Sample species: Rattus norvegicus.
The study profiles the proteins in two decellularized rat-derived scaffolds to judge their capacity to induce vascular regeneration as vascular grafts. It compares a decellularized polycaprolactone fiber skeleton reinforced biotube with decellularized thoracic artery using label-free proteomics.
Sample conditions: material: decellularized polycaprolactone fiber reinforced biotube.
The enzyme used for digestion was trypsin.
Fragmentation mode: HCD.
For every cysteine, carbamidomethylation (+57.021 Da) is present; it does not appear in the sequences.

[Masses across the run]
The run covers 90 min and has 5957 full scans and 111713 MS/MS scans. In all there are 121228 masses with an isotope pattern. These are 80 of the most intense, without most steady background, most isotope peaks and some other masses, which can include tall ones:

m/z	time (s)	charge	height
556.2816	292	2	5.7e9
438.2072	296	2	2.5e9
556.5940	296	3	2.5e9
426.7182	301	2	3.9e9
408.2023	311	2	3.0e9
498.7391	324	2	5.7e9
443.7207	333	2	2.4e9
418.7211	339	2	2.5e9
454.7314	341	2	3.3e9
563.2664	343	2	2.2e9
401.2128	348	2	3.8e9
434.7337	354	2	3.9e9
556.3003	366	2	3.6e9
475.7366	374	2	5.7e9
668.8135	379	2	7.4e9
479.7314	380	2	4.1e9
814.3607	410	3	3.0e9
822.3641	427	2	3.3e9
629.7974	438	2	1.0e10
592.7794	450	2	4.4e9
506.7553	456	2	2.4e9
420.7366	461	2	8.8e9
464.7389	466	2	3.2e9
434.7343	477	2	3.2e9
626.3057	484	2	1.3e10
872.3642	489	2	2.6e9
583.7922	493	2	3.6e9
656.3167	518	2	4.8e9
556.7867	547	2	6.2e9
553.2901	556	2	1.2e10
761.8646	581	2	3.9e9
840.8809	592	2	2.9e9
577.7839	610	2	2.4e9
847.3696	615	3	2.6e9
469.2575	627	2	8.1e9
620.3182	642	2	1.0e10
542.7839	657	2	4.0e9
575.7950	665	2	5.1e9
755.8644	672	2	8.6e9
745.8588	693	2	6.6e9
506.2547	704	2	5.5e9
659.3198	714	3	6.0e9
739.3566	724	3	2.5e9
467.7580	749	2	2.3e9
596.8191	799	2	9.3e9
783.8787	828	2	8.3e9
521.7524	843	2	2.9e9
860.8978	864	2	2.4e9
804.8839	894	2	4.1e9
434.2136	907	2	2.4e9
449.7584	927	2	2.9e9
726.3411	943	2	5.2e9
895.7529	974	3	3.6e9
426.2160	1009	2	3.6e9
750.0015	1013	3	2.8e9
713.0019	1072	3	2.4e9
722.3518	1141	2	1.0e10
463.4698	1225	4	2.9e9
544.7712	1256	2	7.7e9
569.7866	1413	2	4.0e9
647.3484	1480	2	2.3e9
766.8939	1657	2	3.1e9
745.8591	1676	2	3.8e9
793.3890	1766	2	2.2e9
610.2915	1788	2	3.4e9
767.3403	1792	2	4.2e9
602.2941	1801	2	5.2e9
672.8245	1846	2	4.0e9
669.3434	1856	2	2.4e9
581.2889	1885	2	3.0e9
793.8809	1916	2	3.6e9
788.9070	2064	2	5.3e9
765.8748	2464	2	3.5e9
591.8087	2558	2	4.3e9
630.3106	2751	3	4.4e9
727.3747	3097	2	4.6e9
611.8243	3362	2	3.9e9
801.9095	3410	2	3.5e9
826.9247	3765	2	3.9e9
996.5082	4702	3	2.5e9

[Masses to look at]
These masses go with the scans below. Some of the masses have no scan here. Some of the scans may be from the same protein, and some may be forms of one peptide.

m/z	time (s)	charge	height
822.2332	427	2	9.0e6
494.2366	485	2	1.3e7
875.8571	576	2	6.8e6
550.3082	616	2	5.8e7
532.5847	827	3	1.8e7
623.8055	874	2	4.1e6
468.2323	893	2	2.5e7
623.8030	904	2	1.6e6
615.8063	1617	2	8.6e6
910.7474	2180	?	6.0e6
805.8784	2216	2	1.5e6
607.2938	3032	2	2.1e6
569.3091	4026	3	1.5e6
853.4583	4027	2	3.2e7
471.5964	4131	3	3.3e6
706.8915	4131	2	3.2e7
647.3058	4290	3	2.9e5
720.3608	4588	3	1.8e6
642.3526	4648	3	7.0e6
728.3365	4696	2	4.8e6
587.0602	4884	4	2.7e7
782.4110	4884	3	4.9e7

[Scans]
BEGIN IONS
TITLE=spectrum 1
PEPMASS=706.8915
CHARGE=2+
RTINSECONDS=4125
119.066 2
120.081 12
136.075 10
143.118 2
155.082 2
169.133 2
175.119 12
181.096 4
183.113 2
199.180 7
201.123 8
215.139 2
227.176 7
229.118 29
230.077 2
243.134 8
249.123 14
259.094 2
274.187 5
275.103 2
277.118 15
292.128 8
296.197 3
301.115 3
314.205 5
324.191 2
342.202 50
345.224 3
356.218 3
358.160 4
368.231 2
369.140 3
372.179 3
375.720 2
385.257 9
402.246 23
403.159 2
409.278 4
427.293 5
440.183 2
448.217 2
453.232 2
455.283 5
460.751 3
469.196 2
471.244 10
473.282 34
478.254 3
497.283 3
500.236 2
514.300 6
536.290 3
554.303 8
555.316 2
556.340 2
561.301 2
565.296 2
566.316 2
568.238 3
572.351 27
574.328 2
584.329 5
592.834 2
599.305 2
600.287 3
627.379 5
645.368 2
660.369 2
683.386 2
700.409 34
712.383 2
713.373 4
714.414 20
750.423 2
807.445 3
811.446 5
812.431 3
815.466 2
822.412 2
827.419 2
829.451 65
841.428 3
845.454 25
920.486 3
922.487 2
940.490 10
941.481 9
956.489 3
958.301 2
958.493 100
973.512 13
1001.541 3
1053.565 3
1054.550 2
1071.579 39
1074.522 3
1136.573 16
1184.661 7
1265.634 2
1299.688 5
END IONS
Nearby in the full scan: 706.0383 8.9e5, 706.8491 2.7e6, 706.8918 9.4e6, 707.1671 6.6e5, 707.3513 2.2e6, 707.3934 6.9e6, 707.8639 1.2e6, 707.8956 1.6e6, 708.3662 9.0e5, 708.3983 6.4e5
Identified fragments:
  175.119 y_1
  274.187 y_2
  345.224 y_3
  402.246 y_4
  473.282 y_5
  572.351 y_6
  700.409 y_7
  829.451 y_8
  958.493 y_9
  1071.579 y_10
  536.290 y_10²⁺
  1184.661 y_11
  592.834 y_11²⁺
  1299.688 y_12
  229.118 b_2
  342.202 b_3
  455.283 b_4
  584.329 b_5
  713.373 b_6
  841.428 b_7
  940.490 b_8
  683.386 y_7-NH3
  811.446 y_8-H2O
  812.431 y_8-NH3
  1053.565 y_10-H2O
  1054.550 y_10-NH3
  324.191 b_3-H2O
  566.316 b_5-H2O
  922.487 b_8-H2O
  201.123 a_2
  314.205 a_3
  427.293 a_4
  199.180 LL-CO internal
  215.139 LE-CO internal
  227.176 LL internal
  243.134 LE internal
  259.094 EE internal
  356.218 LLE internal
  471.244 DLLE internal
  500.236 LEEQ internal
Best candidate: LDLLEEQVAGAVR (very high, 99%)
From: Elastin microfibril interfacer 1 (Emilin1, A0A8I6AGS7)
Probably mixed in: FEYQMSLEPIR [z=2] - b_2 277.118, y_3 385.257, b_3 440.183, y_4 514.300, b_4 568.238, y_5 627.379, y_6 714.414, y_7 845.454, y_8 973.512, y_9 1136.573

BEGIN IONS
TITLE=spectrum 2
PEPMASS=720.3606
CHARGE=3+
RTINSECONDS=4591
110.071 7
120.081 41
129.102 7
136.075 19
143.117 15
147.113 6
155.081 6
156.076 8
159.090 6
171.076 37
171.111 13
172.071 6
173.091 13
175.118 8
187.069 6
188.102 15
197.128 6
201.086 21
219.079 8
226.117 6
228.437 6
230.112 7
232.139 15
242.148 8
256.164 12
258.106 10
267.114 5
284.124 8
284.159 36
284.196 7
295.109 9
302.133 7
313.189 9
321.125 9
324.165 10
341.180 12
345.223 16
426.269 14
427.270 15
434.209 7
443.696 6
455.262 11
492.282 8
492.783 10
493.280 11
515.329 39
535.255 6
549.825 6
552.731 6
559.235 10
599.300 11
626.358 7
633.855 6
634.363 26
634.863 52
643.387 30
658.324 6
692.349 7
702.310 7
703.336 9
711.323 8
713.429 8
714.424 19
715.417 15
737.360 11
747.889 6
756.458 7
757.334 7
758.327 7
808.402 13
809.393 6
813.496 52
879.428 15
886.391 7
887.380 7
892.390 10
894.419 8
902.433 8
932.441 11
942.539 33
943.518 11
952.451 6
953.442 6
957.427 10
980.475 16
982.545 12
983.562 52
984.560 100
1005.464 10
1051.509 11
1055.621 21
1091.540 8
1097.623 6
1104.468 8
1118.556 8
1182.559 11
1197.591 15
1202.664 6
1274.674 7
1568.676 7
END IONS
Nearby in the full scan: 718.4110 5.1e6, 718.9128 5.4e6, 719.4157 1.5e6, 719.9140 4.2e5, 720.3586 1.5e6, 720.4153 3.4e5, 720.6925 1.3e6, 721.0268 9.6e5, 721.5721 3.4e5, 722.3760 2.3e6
Identified fragments:
  175.118 y_1
  232.139 y_2
  345.223 y_3
  515.329 y_5
  643.387 y_6
  756.458 y_7
  813.496 y_8
  942.539 y_9
  1055.621 y_10
  1202.664 y_11
  201.086 b_2
  302.133 b_3
  559.235 b_6
  758.327 b_8
  886.391 b_9
  957.427 b_10
  1104.468 b_11
  626.358 y_6-NH3
  284.124 b_3-H2O
  173.091 a_2
  230.112 TAG internal
  258.106 AGE internal
  284.196 GIL internal
Best candidate: AETAGEAQQAM[+15.9949]LEGLQGILGR (very high, 99%)
From: Elastin microfibril interfacer 1 (Emilin1, A0A8I6AGS7)

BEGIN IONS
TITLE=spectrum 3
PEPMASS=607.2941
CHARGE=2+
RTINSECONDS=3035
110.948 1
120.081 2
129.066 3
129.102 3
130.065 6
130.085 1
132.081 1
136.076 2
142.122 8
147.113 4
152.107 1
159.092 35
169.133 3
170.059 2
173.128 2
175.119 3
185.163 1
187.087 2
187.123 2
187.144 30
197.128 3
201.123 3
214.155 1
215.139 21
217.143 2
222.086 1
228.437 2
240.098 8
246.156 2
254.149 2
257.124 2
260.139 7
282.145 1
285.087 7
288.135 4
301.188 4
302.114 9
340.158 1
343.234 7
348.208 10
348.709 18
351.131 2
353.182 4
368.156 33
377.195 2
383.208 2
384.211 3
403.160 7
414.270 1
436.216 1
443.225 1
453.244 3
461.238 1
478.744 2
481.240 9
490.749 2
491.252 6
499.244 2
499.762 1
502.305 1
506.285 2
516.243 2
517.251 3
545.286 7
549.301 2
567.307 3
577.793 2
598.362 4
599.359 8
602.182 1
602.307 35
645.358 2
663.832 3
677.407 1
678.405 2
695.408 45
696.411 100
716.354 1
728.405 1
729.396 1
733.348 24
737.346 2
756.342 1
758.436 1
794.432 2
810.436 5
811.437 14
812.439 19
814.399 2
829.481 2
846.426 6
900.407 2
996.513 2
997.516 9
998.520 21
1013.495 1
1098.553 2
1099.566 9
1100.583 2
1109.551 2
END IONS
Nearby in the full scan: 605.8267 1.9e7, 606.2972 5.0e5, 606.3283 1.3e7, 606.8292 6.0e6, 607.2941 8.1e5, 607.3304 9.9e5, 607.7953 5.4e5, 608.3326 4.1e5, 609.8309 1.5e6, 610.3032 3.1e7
Identified fragments:
  175.119 y_1
  246.156 y_2
  377.195 y_3
  545.286 y_5
  602.307 y_6
  733.348 y_7
  846.426 y_8
  240.098 b_2
  368.156 b_3
  481.240 b_4
  222.086 b_2-H2O
  351.131 b_3-NH3
  340.158 a_3
  453.244 a_4
Best candidate: [-17.0265]-QQQLMGPAMAR (very high, 99%)
From: Elastin microfibril interfacer 1 (Emilin1, A0A8I6AGS7)
Probably mixed in: ITWDPPSAPVK [z=2] - y_1 147.113, b_2 215.139, y_3 343.234, y_4 414.270, b_4 516.243, y_7 695.408, y_8 810.436, y_9 996.513

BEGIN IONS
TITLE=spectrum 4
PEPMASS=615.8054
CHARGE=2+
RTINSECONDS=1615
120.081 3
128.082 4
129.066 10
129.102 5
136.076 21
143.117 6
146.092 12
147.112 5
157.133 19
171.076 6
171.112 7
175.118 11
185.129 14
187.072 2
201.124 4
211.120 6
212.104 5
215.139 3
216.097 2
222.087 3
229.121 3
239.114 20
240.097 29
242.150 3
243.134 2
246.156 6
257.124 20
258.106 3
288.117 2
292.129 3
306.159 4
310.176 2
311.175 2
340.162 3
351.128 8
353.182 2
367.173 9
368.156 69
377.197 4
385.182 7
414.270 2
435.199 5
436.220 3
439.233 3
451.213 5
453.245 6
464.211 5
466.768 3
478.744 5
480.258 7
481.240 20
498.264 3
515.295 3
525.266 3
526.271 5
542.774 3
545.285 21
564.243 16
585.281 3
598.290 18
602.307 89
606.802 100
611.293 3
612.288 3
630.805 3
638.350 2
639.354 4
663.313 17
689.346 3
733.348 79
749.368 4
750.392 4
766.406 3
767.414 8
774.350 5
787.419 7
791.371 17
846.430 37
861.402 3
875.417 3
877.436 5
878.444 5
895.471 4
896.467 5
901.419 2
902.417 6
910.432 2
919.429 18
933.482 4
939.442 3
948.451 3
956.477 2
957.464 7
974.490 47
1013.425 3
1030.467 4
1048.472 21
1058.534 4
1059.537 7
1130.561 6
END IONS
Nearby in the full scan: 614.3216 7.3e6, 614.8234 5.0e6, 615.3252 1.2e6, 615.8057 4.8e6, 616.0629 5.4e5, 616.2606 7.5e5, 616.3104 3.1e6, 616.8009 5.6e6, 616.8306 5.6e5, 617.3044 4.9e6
Compared with scan 3, the neutral mass is about 17.02 Da heavier. The peaks in common include scan 3's y_1, y_2, y_3, y_5, y_6, y_7 and y_8. Moved by the same mass: that scan's b_2 to 257.124, b_3 to 385.182, b_4 to 498.264.
Identified fragments:
  175.118 y_1
  246.156 y_2
  377.197 y_3
  545.285 y_5
  602.307 y_6
  733.348 y_7
  367.173 y_7²⁺
  846.430 y_8
  974.490 y_9
  257.124 b_2
  385.182 b_3
  498.264 b_4
  585.281 y_6-NH3
  957.464 y_9-NH3
  239.114 b_2-H2O
  240.097 b_2-NH3
  368.156 b_3-NH3
  480.258 b_4-H2O
  481.240 b_4-NH3
  611.293 b_5-H2O
  606.802 p-H2O²⁺
  242.150 QL internal
Best candidate: QQQLMGPAMAR (very high, 99%)
From: Elastin microfibril interfacer 1 (Emilin1, A0A8I6AGS7)
Probably mixed in: ALEQQVEEMR [z=2] - b_2 185.129, y_2 306.159, y_3 435.199, y_4 564.243, y_5 663.313, y_6 791.371, y_7 919.429, y_8 1048.472

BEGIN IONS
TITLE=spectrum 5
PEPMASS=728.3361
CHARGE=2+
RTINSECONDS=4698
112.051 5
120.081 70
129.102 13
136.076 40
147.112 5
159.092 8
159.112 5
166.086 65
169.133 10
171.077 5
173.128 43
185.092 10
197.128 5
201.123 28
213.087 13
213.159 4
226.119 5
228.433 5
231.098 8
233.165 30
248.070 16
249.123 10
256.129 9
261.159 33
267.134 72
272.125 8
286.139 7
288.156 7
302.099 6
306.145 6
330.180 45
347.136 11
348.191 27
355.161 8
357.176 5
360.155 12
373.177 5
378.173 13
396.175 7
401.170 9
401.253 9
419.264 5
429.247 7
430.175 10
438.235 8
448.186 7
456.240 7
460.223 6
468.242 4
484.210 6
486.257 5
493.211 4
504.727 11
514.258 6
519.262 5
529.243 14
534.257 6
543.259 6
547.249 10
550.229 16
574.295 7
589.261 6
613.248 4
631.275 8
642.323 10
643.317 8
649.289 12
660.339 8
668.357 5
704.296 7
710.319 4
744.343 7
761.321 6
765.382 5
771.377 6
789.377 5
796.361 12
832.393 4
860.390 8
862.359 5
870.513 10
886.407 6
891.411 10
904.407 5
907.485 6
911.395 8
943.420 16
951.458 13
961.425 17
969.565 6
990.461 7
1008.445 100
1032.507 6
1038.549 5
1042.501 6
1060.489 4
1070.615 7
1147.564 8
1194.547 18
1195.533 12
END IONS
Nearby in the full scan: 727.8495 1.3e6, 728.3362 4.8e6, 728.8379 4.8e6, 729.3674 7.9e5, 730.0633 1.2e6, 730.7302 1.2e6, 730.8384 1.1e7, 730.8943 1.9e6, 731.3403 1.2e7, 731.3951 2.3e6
Identified fragments:
  166.086 y_1
  267.134 y_2
  396.175 y_3
  201.123 b_2
  288.156 b_3
  448.186 b_4
  547.249 b_5
  660.339 b_6
  789.377 b_7
  904.407 b_8
  961.425 b_9
  1060.489 b_10
  249.123 y_2-H2O
  534.257 y_5-H2O
  649.289 y_6-H2O
  891.411 y_8-H2O
  990.461 y_9-H2O
  430.175 b_4-H2O
  529.243 b_5-H2O
  642.323 b_6-H2O
  771.377 b_7-H2O
  886.407 b_8-H2O
  943.420 b_9-H2O
  1042.501 b_10-H2O
  173.128 a_2
  519.262 a_5
  1032.507 a_10
  272.125 DGV internal
  286.139 GVE internal
  302.099 EDG internal
  347.136 VSC internal
  460.223 SCVL internal
  120.081 imm. F
Best candidate: TVSCVLEDGVETF (very high, 99%)
From: Elastin microfibril interfacer 1 (Emilin1, A0A8I6AGS7)

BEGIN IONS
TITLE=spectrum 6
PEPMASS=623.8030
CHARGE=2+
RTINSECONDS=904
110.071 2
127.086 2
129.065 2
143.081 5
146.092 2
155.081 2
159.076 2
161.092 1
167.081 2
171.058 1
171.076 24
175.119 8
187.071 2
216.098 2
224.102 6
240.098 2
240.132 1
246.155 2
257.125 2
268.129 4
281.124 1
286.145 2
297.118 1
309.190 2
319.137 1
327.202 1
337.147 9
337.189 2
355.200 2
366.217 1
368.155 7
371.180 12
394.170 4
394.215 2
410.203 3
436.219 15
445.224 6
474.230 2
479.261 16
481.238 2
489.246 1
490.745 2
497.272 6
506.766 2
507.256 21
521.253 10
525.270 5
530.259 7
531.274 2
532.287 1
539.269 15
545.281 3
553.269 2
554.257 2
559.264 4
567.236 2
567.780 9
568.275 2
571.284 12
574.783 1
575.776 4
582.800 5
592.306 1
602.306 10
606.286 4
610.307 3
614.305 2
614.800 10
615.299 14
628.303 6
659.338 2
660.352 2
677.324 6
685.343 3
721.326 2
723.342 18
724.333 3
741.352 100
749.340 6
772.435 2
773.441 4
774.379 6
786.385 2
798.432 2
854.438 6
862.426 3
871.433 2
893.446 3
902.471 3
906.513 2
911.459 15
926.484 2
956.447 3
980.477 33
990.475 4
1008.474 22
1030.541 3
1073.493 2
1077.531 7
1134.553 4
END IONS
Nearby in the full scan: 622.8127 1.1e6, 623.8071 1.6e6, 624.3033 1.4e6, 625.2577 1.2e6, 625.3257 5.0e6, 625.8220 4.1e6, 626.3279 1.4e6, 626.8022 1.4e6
Relative to scan 4, this peptide measures about 16.00 Da heavier. Recurring here: that scan's b_2, y_1, y_2, y_5 and y_6. Moved by the same mass: scan 4's y_7 to 749.340, y_8 to 862.426, y_9 to 990.475.
Identified fragments:
  175.119 y_1
  246.155 y_2
  545.281 y_5
  602.306 y_6
  749.340 y_7
  862.426 y_8
  990.475 y_9
  257.125 b_2
  685.343 y_7-CH4SO
  798.432 y_8-CH4SO
  926.484 y_9-CH4SO
  240.098 b_2-NH3
  368.155 b_3-NH3
  481.238 b_4-NH3
  614.800 p-H2O²⁺
  615.299 p-H2O²⁺ iso1
Best candidate: QQQLM[+15.9949]GPAMAR (high, 90%)
From: Elastin microfibril interfacer 1 (Emilin1, A0A8I6AGS7)

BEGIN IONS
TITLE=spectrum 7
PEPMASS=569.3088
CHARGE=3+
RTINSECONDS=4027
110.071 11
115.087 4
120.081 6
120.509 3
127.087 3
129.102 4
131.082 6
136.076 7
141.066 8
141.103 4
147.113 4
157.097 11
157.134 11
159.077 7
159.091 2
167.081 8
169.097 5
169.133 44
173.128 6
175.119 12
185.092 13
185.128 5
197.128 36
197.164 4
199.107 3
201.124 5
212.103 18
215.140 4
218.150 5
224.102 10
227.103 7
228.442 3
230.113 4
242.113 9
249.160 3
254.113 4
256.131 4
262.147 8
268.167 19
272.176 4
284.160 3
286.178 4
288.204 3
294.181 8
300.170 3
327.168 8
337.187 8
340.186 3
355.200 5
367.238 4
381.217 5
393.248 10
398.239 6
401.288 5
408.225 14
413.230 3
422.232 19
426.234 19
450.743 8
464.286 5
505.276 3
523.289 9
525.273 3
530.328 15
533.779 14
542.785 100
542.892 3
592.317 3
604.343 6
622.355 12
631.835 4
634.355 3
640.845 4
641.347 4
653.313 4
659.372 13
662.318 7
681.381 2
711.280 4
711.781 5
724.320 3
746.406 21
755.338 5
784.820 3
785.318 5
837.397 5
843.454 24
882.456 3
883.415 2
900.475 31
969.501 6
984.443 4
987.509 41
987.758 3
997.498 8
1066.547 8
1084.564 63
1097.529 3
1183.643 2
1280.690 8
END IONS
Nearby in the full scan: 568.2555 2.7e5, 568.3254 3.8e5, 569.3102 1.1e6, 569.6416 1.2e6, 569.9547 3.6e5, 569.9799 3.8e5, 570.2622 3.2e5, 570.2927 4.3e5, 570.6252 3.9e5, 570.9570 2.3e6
Identified fragments:
  175.119 y_1
  288.204 y_2
  401.288 y_3
  530.328 y_4
  659.372 y_5
  746.406 y_6
  843.454 y_7
  422.232 y_7²⁺
  900.475 y_8
  450.743 y_8²⁺
  987.509 y_9
  1084.564 y_10
  542.785 y_10²⁺
  1183.643 y_11
  592.317 y_11²⁺
  1280.690 y_12
  640.845 y_12²⁺
  159.077 b_2
  230.113 b_3
  327.168 b_4
  426.234 b_5
  523.289 b_6
  622.355 b_7
  413.230 y_7-H2O²⁺
  882.456 y_8-H2O
  969.501 y_9-H2O
  1066.547 y_10-H2O
  533.779 y_10-H2O²⁺
  631.835 y_12-H2O²⁺
  681.381 y_13-H2O²⁺
  141.066 b_2-H2O
  212.103 b_3-H2O
  408.225 b_5-H2O
  505.276 b_6-H2O
  604.343 b_7-H2O
  131.082 a_2
  398.239 a_5
  141.103 AP-CO internal
  157.097 PS-CO internal
  167.081 PS-H2O internal
  169.097 AP internal
  169.133 PV-CO internal
  185.092 PS internal
  197.128 PV internal
  224.102 PSG-H2O internal
  242.113 PSG internal
  256.131 SAP internal
  268.167 APV internal
  284.160 VPS internal
  294.181 PVP internal
  355.200 SAPV internal
  393.248 PVPV internal
  641.347 y_12²⁺ iso1
Best candidate: ASAPVPVPSGPSEELLR (very high, 99%)
From: Elastin microfibril interfacer 1 (Emilin1, A0A8I6AGS7)

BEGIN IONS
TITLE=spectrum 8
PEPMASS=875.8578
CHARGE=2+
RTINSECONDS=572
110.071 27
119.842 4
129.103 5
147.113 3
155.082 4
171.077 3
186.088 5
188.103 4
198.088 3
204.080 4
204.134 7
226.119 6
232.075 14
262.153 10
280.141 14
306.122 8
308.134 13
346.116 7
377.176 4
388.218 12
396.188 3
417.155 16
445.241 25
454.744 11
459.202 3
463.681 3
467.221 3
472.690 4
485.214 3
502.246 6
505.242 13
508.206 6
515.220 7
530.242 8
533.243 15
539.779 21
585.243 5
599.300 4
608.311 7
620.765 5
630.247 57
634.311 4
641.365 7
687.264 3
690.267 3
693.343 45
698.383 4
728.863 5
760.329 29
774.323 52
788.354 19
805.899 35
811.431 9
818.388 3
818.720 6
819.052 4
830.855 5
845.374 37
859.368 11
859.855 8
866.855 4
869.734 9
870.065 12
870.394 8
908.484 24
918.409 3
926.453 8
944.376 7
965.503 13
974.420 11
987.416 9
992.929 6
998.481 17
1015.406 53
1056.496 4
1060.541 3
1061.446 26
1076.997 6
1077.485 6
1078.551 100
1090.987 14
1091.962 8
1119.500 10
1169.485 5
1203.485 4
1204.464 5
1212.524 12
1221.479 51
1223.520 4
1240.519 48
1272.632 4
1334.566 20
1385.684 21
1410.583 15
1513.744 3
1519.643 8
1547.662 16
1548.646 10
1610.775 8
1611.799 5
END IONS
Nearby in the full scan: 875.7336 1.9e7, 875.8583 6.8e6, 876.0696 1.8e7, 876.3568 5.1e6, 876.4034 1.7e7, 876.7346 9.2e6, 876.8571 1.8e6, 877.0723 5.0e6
Identified fragments:
  262.153 y_2
  377.176 y_3
  505.242 y_4
  788.354 y_7
  845.374 y_8
  974.420 y_9
  1061.446 y_10
  1221.479 y_11
  1334.566 y_12
  1519.643 y_14
  760.329 y_14²⁺
  232.075 b_2
  417.155 b_4
  530.242 b_5
  690.267 b_6
  1203.485 y_11-H2O
  1204.464 y_11-NH3
  204.080 a_2
  502.246 a_5
  866.855 p-H2O²⁺
  346.116 CGQ internal
  459.202 CGQI internal
Best candidate: ACGQICSEGPGEQDSR (very high, 99%)
From: Elastin microfibril interfacer 1 (Emilin1, A0A8I6AGS7)

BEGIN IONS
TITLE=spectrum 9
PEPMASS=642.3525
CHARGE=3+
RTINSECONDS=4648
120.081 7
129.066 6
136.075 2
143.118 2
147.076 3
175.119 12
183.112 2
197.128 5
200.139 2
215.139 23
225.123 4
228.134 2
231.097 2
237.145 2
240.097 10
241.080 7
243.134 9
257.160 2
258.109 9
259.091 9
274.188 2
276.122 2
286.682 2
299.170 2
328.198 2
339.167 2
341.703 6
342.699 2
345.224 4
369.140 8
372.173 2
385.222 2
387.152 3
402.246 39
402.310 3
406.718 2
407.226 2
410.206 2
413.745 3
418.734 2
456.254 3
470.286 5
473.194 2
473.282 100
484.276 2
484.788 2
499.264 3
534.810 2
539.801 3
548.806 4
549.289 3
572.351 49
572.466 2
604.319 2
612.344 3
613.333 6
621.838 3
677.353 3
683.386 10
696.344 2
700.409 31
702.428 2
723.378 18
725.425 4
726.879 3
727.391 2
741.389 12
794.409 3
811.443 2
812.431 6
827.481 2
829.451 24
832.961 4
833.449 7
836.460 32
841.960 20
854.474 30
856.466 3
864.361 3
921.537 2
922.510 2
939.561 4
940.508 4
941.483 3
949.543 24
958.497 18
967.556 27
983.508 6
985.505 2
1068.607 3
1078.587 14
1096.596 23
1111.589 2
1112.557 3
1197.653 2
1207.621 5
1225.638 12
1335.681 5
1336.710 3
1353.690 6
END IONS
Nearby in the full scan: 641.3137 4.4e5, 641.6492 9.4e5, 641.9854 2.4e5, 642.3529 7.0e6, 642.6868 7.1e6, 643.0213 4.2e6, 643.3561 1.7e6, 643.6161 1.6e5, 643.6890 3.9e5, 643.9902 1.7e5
Compared with scan 1, the neutral mass is about 512.27 Da heavier. Recurring here: scan 1's y_2, y_3, y_4, y_5, y_6, y_7, y_8 and y_9. Shifted by that mass: that scan's b_2 to 741.389 (b_7 here), b_3 to 854.474 (b_8 here), b_4 to 967.556 (b_9 here), b_5 to 1096.596 (b_10 here), b_6 to 1225.638 (b_11 here).
Identified fragments:
  175.119 y_1
  274.188 y_2
  345.224 y_3
  402.246 y_4
  473.282 y_5
  237.145 y_5²⁺
  572.351 y_6
  286.682 y_6²⁺
  700.409 y_7
  829.451 y_8
  958.497 y_9
  841.960 y_16²⁺
  243.134 b_2
  741.389 b_7
  854.474 b_8
  967.556 b_9
  484.276 b_9²⁺
  1096.596 b_10
  548.806 b_10²⁺
  1225.638 b_11
  613.333 b_11²⁺
  1353.690 b_12
  677.353 b_12²⁺
  726.879 b_13²⁺
  257.160 y_2-NH3
  328.198 y_3-NH3
  385.222 y_4-NH3
  456.254 y_5-NH3
  683.386 y_7-NH3
  811.443 y_8-H2O
  812.431 y_8-NH3
  406.718 y_8-NH3²⁺
  832.961 y_16-H2O²⁺
  833.449 y_16-NH3²⁺
  225.123 b_2-H2O
  339.167 b_4-H2O
  723.378 b_7-H2O
  836.460 b_8-H2O
  418.734 b_8-H2O²⁺
  949.543 b_9-H2O
  1078.587 b_10-H2O
  539.801 b_10-H2O²⁺
  1207.621 b_11-H2O
  604.319 b_11-H2O²⁺
  1335.681 b_12-H2O
  215.139 a_2
  939.561 a_9
  1068.607 a_10
  1197.653 a_11
  129.066 AG internal
  200.139 QV-CO internal
  228.134 QV internal
  231.097 EE-CO internal
  240.097 EQ-H2O internal
  241.080 EE-H2O internal
  258.109 EQ internal
  259.091 EE internal
  299.170 QVA internal
  369.140 EEQ-H2O internal
  372.173 LEE internal
  387.152 EEQ internal
Best candidate: ELGGRLDLLEEQVAGAVR (very high, 99%)
From: Elastin microfibril interfacer 1 (Emilin1, A0A8I6AGS7)

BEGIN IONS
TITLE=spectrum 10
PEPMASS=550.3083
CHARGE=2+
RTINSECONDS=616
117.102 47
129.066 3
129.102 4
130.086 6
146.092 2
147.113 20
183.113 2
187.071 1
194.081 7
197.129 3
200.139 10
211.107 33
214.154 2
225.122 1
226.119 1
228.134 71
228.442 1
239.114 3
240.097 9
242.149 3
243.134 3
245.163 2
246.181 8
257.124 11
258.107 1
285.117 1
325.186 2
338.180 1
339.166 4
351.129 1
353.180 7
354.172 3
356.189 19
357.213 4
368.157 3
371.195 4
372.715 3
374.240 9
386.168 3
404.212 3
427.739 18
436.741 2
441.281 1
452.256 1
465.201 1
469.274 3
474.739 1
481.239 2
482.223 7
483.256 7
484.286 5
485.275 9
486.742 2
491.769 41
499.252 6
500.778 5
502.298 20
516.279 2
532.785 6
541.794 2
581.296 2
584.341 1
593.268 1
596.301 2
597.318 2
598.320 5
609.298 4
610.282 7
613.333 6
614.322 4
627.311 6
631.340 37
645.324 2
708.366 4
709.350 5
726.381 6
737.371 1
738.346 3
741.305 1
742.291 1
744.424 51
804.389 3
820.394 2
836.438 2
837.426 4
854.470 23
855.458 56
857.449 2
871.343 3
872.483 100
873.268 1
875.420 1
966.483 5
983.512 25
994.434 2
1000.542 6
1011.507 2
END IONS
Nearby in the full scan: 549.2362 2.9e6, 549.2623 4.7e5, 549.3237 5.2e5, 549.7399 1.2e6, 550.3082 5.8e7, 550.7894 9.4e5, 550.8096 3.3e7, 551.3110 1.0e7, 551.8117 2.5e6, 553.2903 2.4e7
Identified fragments:
  147.113 y_1
  246.181 y_2
  374.240 y_3
  502.298 y_4
  631.340 y_5
  744.424 y_6
  372.715 y_6²⁺
  872.483 y_7
  436.741 y_7²⁺
  1000.542 y_8
  500.778 y_8²⁺
  228.134 b_2
  356.189 b_3
  469.274 b_4
  598.320 b_5
  726.381 b_6
  129.102 y_1-H2O
  130.086 y_1-NH3
  357.213 y_3-NH3
  484.286 y_4-H2O
  485.275 y_4-NH3
  613.333 y_5-H2O
  854.470 y_7-H2O
  855.458 y_7-NH3
  427.739 y_7-H2O²⁺
  983.512 y_8-NH3
  491.769 y_8-H2O²⁺
  211.107 b_2-NH3
  338.180 b_3-H2O
  339.166 b_3-NH3
  452.256 b_4-NH3
  581.296 b_5-NH3
  708.366 b_6-H2O
  709.350 b_6-NH3
  200.139 a_2
  441.281 a_4
  541.794 p-NH3²⁺
  214.154 QL-CO internal
  225.122 LE-H2O internal
  240.097 EQ-H2O internal
  242.149 QL internal
  243.134 LE internal
  257.124 QQ internal
  258.107 EQ internal
  353.180 QLE-H2O internal
  368.157 EQQ-H2O internal
  371.195 QLE internal
  386.168 EQQ internal
  499.252 QQLE internal
Best candidate: VQQLEQQVK (very high, 99%)
From: Elastin microfibril interfacer 1 (Emilin1, A0A8I6AGS7)

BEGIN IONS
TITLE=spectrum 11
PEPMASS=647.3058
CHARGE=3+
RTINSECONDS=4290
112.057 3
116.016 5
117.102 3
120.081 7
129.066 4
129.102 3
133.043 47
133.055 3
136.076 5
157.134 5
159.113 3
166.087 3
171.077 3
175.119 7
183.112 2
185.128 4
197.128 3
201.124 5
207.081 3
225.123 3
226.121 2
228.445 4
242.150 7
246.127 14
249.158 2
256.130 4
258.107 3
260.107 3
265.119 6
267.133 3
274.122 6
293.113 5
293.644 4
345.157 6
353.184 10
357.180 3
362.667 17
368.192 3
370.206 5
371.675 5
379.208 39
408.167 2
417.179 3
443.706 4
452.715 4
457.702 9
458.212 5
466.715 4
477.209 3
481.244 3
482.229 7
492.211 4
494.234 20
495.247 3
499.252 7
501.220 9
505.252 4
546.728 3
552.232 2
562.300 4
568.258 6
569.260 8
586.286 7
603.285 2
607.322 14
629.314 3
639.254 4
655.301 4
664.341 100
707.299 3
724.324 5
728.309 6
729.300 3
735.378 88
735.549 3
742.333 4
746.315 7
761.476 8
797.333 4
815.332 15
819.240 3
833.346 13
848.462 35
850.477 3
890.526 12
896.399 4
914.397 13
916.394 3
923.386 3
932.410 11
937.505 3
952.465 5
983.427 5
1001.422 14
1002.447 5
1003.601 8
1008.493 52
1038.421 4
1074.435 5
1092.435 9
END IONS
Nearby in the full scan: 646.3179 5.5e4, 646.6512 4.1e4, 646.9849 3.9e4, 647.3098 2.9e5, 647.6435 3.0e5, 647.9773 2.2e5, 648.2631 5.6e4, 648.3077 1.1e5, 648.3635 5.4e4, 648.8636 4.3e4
Identified fragments:
  175.119 y_1
  379.208 y_3
  494.234 y_4
  607.322 y_5
  664.341 y_6
  735.378 y_7
  368.192 y_7²⁺
  848.462 y_8
  1008.493 y_9
  242.150 b_2
  370.206 b_3
  499.252 b_4
  586.286 b_5
  746.315 b_6
  833.346 b_7
  932.410 b_8
  1092.435 b_9
  477.209 y_4-NH3
  225.123 b_2-NH3
  353.184 b_3-NH3
  481.244 b_4-H2O
  482.229 b_4-NH3
  569.260 b_5-NH3
  728.309 b_6-H2O
  815.332 b_7-H2O
  914.397 b_8-H2O
  1074.435 b_9-H2O
  129.066 AG internal
  157.134 LA-CO internal
  185.128 LA internal
  246.127 CL-CO internal
  258.107 QE internal
  260.107 VC internal
  274.122 CL internal
  345.157 CLA internal
  357.180 AGLD internal
  120.081 imm. F
  133.043 imm. C(cam)
Best candidate: QLQESCSVCLAGLDGFR (very high, 99%)
From: Elastin microfibril interfacer 1 (Emilin1, A0A8I6AGS7)

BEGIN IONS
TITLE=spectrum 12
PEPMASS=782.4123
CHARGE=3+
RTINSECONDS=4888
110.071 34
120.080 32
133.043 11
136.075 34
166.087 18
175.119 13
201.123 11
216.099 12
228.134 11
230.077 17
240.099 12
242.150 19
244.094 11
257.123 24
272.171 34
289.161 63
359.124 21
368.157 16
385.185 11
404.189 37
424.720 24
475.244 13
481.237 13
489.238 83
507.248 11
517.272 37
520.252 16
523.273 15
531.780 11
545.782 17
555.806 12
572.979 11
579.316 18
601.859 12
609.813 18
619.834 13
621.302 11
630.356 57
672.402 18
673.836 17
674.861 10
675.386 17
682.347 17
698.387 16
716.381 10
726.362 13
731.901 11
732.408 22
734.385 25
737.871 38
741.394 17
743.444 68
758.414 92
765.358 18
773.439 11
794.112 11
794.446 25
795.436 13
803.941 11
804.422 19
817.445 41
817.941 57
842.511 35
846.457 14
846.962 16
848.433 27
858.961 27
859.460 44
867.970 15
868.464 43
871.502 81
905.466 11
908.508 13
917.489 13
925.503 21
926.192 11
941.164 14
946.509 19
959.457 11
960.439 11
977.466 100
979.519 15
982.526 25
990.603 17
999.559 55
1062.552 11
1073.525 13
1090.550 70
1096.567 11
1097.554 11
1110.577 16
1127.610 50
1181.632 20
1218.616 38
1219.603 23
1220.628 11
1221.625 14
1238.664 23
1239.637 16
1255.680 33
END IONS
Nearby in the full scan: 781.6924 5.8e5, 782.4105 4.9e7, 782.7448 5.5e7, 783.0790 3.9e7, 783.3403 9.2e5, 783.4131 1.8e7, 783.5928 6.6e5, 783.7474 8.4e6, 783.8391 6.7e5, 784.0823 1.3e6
Identified fragments:
  175.119 y_1
  289.161 y_2
  404.189 y_3
  517.272 y_4
  630.356 y_5
  758.414 y_6
  871.502 y_7
  999.559 y_8
  1127.610 y_9
  1255.680 y_10
  520.252 b_5
  621.302 b_6
  734.385 b_7
  848.433 b_8
  424.720 b_8²⁺
  977.466 b_9
  489.238 b_9²⁺
  1090.550 b_10
  545.782 b_10²⁺
  1218.616 b_11
  609.813 b_11²⁺
  673.836 b_12²⁺
  737.871 b_13²⁺
  741.394 y_6-NH3
  982.526 y_8-NH3
  1110.577 y_9-NH3
  555.806 y_9-NH3²⁺
  1238.664 y_10-NH3
  619.834 y_10-NH3²⁺
  716.381 b_7-H2O
  959.457 b_9-H2O
  960.439 b_9-NH3
  1073.525 b_10-NH3
  1062.552 a_10
  216.099 NE-CO internal
  228.134 LN internal
  230.077 DN internal
  242.150 IQ internal
  244.094 NE internal
  257.123 QQ internal
  368.157 HET internal
  385.185 QQQ internal
  481.237 HETL internal
  110.071 imm. H
Best candidate: PGVHETLNEIQQQLQLLDNR (very high, 99%)
From: Elastin microfibril interfacer 1 (Emilin1, A0A8I6AGS7)

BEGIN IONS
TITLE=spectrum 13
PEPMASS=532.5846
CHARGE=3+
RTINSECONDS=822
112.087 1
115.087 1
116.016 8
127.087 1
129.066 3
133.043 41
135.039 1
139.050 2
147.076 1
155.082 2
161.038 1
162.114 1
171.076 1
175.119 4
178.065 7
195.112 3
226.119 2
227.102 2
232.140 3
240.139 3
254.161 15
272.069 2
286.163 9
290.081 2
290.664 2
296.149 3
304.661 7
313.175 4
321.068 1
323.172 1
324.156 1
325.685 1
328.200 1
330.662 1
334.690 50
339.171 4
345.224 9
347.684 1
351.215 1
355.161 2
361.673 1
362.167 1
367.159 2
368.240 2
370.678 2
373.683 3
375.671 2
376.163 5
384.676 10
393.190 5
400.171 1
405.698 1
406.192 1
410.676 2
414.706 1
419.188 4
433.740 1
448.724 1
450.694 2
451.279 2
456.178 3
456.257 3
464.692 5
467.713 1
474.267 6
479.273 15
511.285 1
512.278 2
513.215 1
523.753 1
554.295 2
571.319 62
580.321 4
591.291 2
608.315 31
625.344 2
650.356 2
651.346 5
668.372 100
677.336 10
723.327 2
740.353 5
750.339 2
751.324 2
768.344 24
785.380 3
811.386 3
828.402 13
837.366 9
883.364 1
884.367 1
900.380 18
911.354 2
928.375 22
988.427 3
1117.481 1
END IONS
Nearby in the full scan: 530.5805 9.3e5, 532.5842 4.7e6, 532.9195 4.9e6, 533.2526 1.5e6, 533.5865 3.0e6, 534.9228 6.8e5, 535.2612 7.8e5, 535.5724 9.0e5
Identified fragments:
  175.119 y_1
  232.140 y_2
  345.224 y_3
  474.267 y_4
  571.319 y_5
  286.163 y_5²⁺
  668.372 y_6
  334.690 y_6²⁺
  828.402 y_7
  414.706 y_7²⁺
  988.427 y_8
  1117.481 y_9
  254.161 b_2
  351.215 b_3
  479.273 b_4
  240.139 b_4²⁺
  608.315 b_5
  304.661 b_5²⁺
  768.344 b_6
  384.676 b_6²⁺
  928.375 b_7
  464.692 b_7²⁺
  513.215 b_8²⁺
  328.200 y_3-NH3
  456.257 y_4-H2O
  554.295 y_5-NH3
  650.356 y_6-H2O
  651.346 y_6-NH3
  325.685 y_6-H2O²⁺
  405.698 y_7-H2O²⁺
  406.192 y_7-NH3²⁺
  591.291 b_5-NH3
  296.149 b_5-NH3²⁺
  750.339 b_6-H2O
  751.324 b_6-NH3
  375.671 b_6-H2O²⁺
  376.163 b_6-NH3²⁺
  911.354 b_7-NH3
  456.178 b_7-NH3²⁺
  451.279 a_4
  580.321 a_5
  740.353 a_6
  900.380 a_7
  195.112 PP internal
  226.119 PQ internal
  227.102 PE internal
  272.069 EC-H2O internal
  290.081 EC internal
  321.068 CC internal
  323.172 PPQ internal
  324.156 PPE internal
  355.161 PQE internal
  112.087 imm. R-NH3
  133.043 imm. C(cam)
Best candidate: RPPQECCPPELGR (very high, 99%)
From: Elastin microfibril interfacer 1 (Emilin1, A0A8I6AGS7)

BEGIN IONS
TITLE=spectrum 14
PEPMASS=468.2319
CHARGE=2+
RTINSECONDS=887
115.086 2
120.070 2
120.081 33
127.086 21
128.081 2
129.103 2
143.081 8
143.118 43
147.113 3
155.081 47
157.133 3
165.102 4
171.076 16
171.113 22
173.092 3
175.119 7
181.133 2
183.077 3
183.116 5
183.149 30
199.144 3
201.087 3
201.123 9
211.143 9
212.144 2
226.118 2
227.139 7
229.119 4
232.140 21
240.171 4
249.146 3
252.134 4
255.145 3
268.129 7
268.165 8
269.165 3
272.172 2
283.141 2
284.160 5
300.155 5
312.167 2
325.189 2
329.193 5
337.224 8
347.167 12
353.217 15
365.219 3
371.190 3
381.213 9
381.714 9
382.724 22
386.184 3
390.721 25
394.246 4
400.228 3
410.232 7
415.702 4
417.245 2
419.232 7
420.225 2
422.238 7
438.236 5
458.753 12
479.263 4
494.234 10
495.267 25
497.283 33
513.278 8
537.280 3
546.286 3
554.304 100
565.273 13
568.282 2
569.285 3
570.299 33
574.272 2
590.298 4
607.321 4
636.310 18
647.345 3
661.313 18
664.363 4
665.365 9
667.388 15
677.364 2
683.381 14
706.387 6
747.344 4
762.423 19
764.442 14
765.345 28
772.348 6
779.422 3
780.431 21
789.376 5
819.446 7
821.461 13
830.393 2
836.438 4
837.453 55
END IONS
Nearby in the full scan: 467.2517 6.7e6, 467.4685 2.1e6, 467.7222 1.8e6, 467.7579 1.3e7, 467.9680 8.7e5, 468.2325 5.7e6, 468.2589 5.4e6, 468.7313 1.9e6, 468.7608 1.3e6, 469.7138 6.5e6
Identified fragments:
  175.119 y_1
  232.140 y_2
  347.167 y_3
  494.234 y_4
  565.273 y_5
  283.141 y_5²⁺
  636.310 y_6
  765.345 y_7
  171.113 b_2
  300.155 b_3
  371.190 b_4
  747.344 y_7-H2O
  143.118 a_2
  120.081 imm. F
Best candidate: AVEAAFN[+0.9840]GR (very high, 99%)
From: Elastin microfibril interfacer 1 (Emilin1, A0A8I6AGS7)

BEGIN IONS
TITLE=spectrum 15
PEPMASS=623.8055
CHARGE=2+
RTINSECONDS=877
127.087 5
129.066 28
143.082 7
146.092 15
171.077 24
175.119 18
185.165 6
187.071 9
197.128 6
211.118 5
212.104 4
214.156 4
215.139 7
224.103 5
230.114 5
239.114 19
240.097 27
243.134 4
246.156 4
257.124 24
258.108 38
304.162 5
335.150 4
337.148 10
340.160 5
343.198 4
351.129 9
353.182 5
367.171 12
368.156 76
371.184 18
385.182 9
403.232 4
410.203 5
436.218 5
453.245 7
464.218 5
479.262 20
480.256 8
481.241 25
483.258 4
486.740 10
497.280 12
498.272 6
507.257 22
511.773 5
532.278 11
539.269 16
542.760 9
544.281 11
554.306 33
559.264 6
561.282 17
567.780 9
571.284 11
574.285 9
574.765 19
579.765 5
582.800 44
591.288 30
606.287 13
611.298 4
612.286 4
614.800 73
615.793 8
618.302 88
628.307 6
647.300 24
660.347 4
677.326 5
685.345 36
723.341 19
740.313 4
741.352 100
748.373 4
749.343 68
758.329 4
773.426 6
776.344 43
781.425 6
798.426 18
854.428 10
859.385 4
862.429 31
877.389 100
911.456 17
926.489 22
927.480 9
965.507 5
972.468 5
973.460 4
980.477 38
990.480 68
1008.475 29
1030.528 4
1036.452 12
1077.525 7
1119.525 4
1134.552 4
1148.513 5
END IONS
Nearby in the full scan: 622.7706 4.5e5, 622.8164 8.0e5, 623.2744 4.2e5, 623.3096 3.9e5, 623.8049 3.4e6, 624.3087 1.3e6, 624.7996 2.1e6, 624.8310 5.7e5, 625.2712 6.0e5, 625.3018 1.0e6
Same precursor as scan 6 and at about the same time. A modification may sit on another residue here, which would move the fragments between the two sites. Recurring here: that scan's b_2, y_1, y_2, y_7, y_8 and y_9.
Identified fragments:
  175.119 y_1
  246.156 y_2
  561.282 y_5
  618.302 y_6
  749.343 y_7
  862.429 y_8
  990.480 y_9
  257.124 b_2
  385.182 b_3
  498.272 b_4
  854.428 b_8
  497.280 y_5-CH4SO
  554.306 y_6-CH4SO
  685.345 y_7-CH4SO
  798.426 y_8-CH4SO
  926.489 y_9-CH4SO
  973.460 y_9-NH3
  239.114 b_2-H2O
  240.097 b_2-NH3
  367.171 b_3-H2O
  368.156 b_3-NH3
  480.256 b_4-H2O
  481.241 b_4-NH3
  611.298 b_5-H2O
  612.286 b_5-NH3
  614.800 p-H2O²⁺
Best candidate: QQQLMGPAM[+15.9949]AR (very high, 99%)
From: Elastin microfibril interfacer 1 (Emilin1, A0A8I6AGS7)

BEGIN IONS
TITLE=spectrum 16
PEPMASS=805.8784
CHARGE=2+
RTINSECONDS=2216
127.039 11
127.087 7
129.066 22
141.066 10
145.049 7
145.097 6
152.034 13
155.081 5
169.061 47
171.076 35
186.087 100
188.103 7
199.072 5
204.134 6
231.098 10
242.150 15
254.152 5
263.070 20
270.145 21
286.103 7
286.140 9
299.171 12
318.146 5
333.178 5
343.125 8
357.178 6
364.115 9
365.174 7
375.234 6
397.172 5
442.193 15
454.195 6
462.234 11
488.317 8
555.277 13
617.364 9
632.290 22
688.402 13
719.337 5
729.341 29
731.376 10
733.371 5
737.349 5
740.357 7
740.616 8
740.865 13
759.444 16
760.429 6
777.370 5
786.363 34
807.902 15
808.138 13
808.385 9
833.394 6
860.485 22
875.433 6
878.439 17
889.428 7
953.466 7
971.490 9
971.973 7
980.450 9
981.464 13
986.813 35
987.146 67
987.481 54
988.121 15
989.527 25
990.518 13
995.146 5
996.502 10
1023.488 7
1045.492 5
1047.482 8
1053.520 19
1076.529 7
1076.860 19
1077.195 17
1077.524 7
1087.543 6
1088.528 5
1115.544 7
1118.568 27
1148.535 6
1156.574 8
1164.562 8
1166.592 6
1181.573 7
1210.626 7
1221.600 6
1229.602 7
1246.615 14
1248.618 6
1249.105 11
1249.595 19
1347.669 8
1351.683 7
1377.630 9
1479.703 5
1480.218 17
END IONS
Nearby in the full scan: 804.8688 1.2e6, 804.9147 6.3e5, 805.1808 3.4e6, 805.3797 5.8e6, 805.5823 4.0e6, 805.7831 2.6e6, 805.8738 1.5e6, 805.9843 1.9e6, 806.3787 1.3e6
Identified fragments:
  375.234 y_3
  488.317 y_4
  617.364 y_5
  688.402 y_6
  759.444 y_7
  860.485 y_8
  989.527 y_9
  1118.568 y_10
  1246.615 y_11
  1347.669 y_12
  263.070 b_2
  364.115 b_3
  1229.602 y_11-NH3
  199.072 b_2-CH4SO
Best candidate: M[+15.9949]DTQEETAAELSLR selected as M+1 (high, 90%)
From: Elastin microfibril interfacer 1 (Emilin1, A0A8I6AGS7)

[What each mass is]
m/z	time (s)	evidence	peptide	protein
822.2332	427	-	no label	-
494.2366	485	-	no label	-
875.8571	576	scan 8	ACGQICSEGPGEQDSR	Emilin1
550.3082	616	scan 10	VQQLEQQVK	Emilin1
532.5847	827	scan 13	RPPQECCPPELGR	Emilin1
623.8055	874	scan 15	QQQLMGPAM[+15.9949]AR	Emilin1
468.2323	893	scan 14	AVEAAFN[+0.9840]GR	Emilin1
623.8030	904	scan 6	QQQLM[+15.9949]GPAMAR	Emilin1
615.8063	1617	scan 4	QQQLMGPAMAR	Emilin1
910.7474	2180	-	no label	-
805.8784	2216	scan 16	M[+15.9949]DTQEETAAELSLR selected as M+1	Emilin1
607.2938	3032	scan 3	[-17.0265]-QQQLMGPAMAR	Emilin1
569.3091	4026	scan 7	ASAPVPVPSGPSEELLR	Emilin1
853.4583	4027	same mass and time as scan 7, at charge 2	ASAPVPVPSGPSEELLR	Emilin1
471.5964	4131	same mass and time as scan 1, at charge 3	LDLLEEQVAGAVR	Emilin1
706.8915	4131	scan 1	LDLLEEQVAGAVR	Emilin1
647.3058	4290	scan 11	QLQESCSVCLAGLDGFR	Emilin1
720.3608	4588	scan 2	AETAGEAQQAM[+15.9949]LEGLQGILGR	Emilin1
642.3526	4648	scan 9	ELGGRLDLLEEQVAGAVR	Emilin1
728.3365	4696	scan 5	TVSCVLEDGVETF	Emilin1
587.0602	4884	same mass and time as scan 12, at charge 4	PGVHETLNEIQQQLQLLDNR	Emilin1
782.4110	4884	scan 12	PGVHETLNEIQQQLQLLDNR	Emilin1

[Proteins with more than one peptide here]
- Scans 1, 2, 3, 4, 5, 6, 7, 8, 9, 10, 11, 12, 13, 14, 15 and 16: 13 peptides of Elastin microfibril interfacer 1 (Emilin1, A0A8I6AGS7). These scans cover residues 114-126, 227-235, 262-270, 280-299, 324-340, 345-361, 385-408, 507-540, 569-589 and 594-607 of its 1064 residues.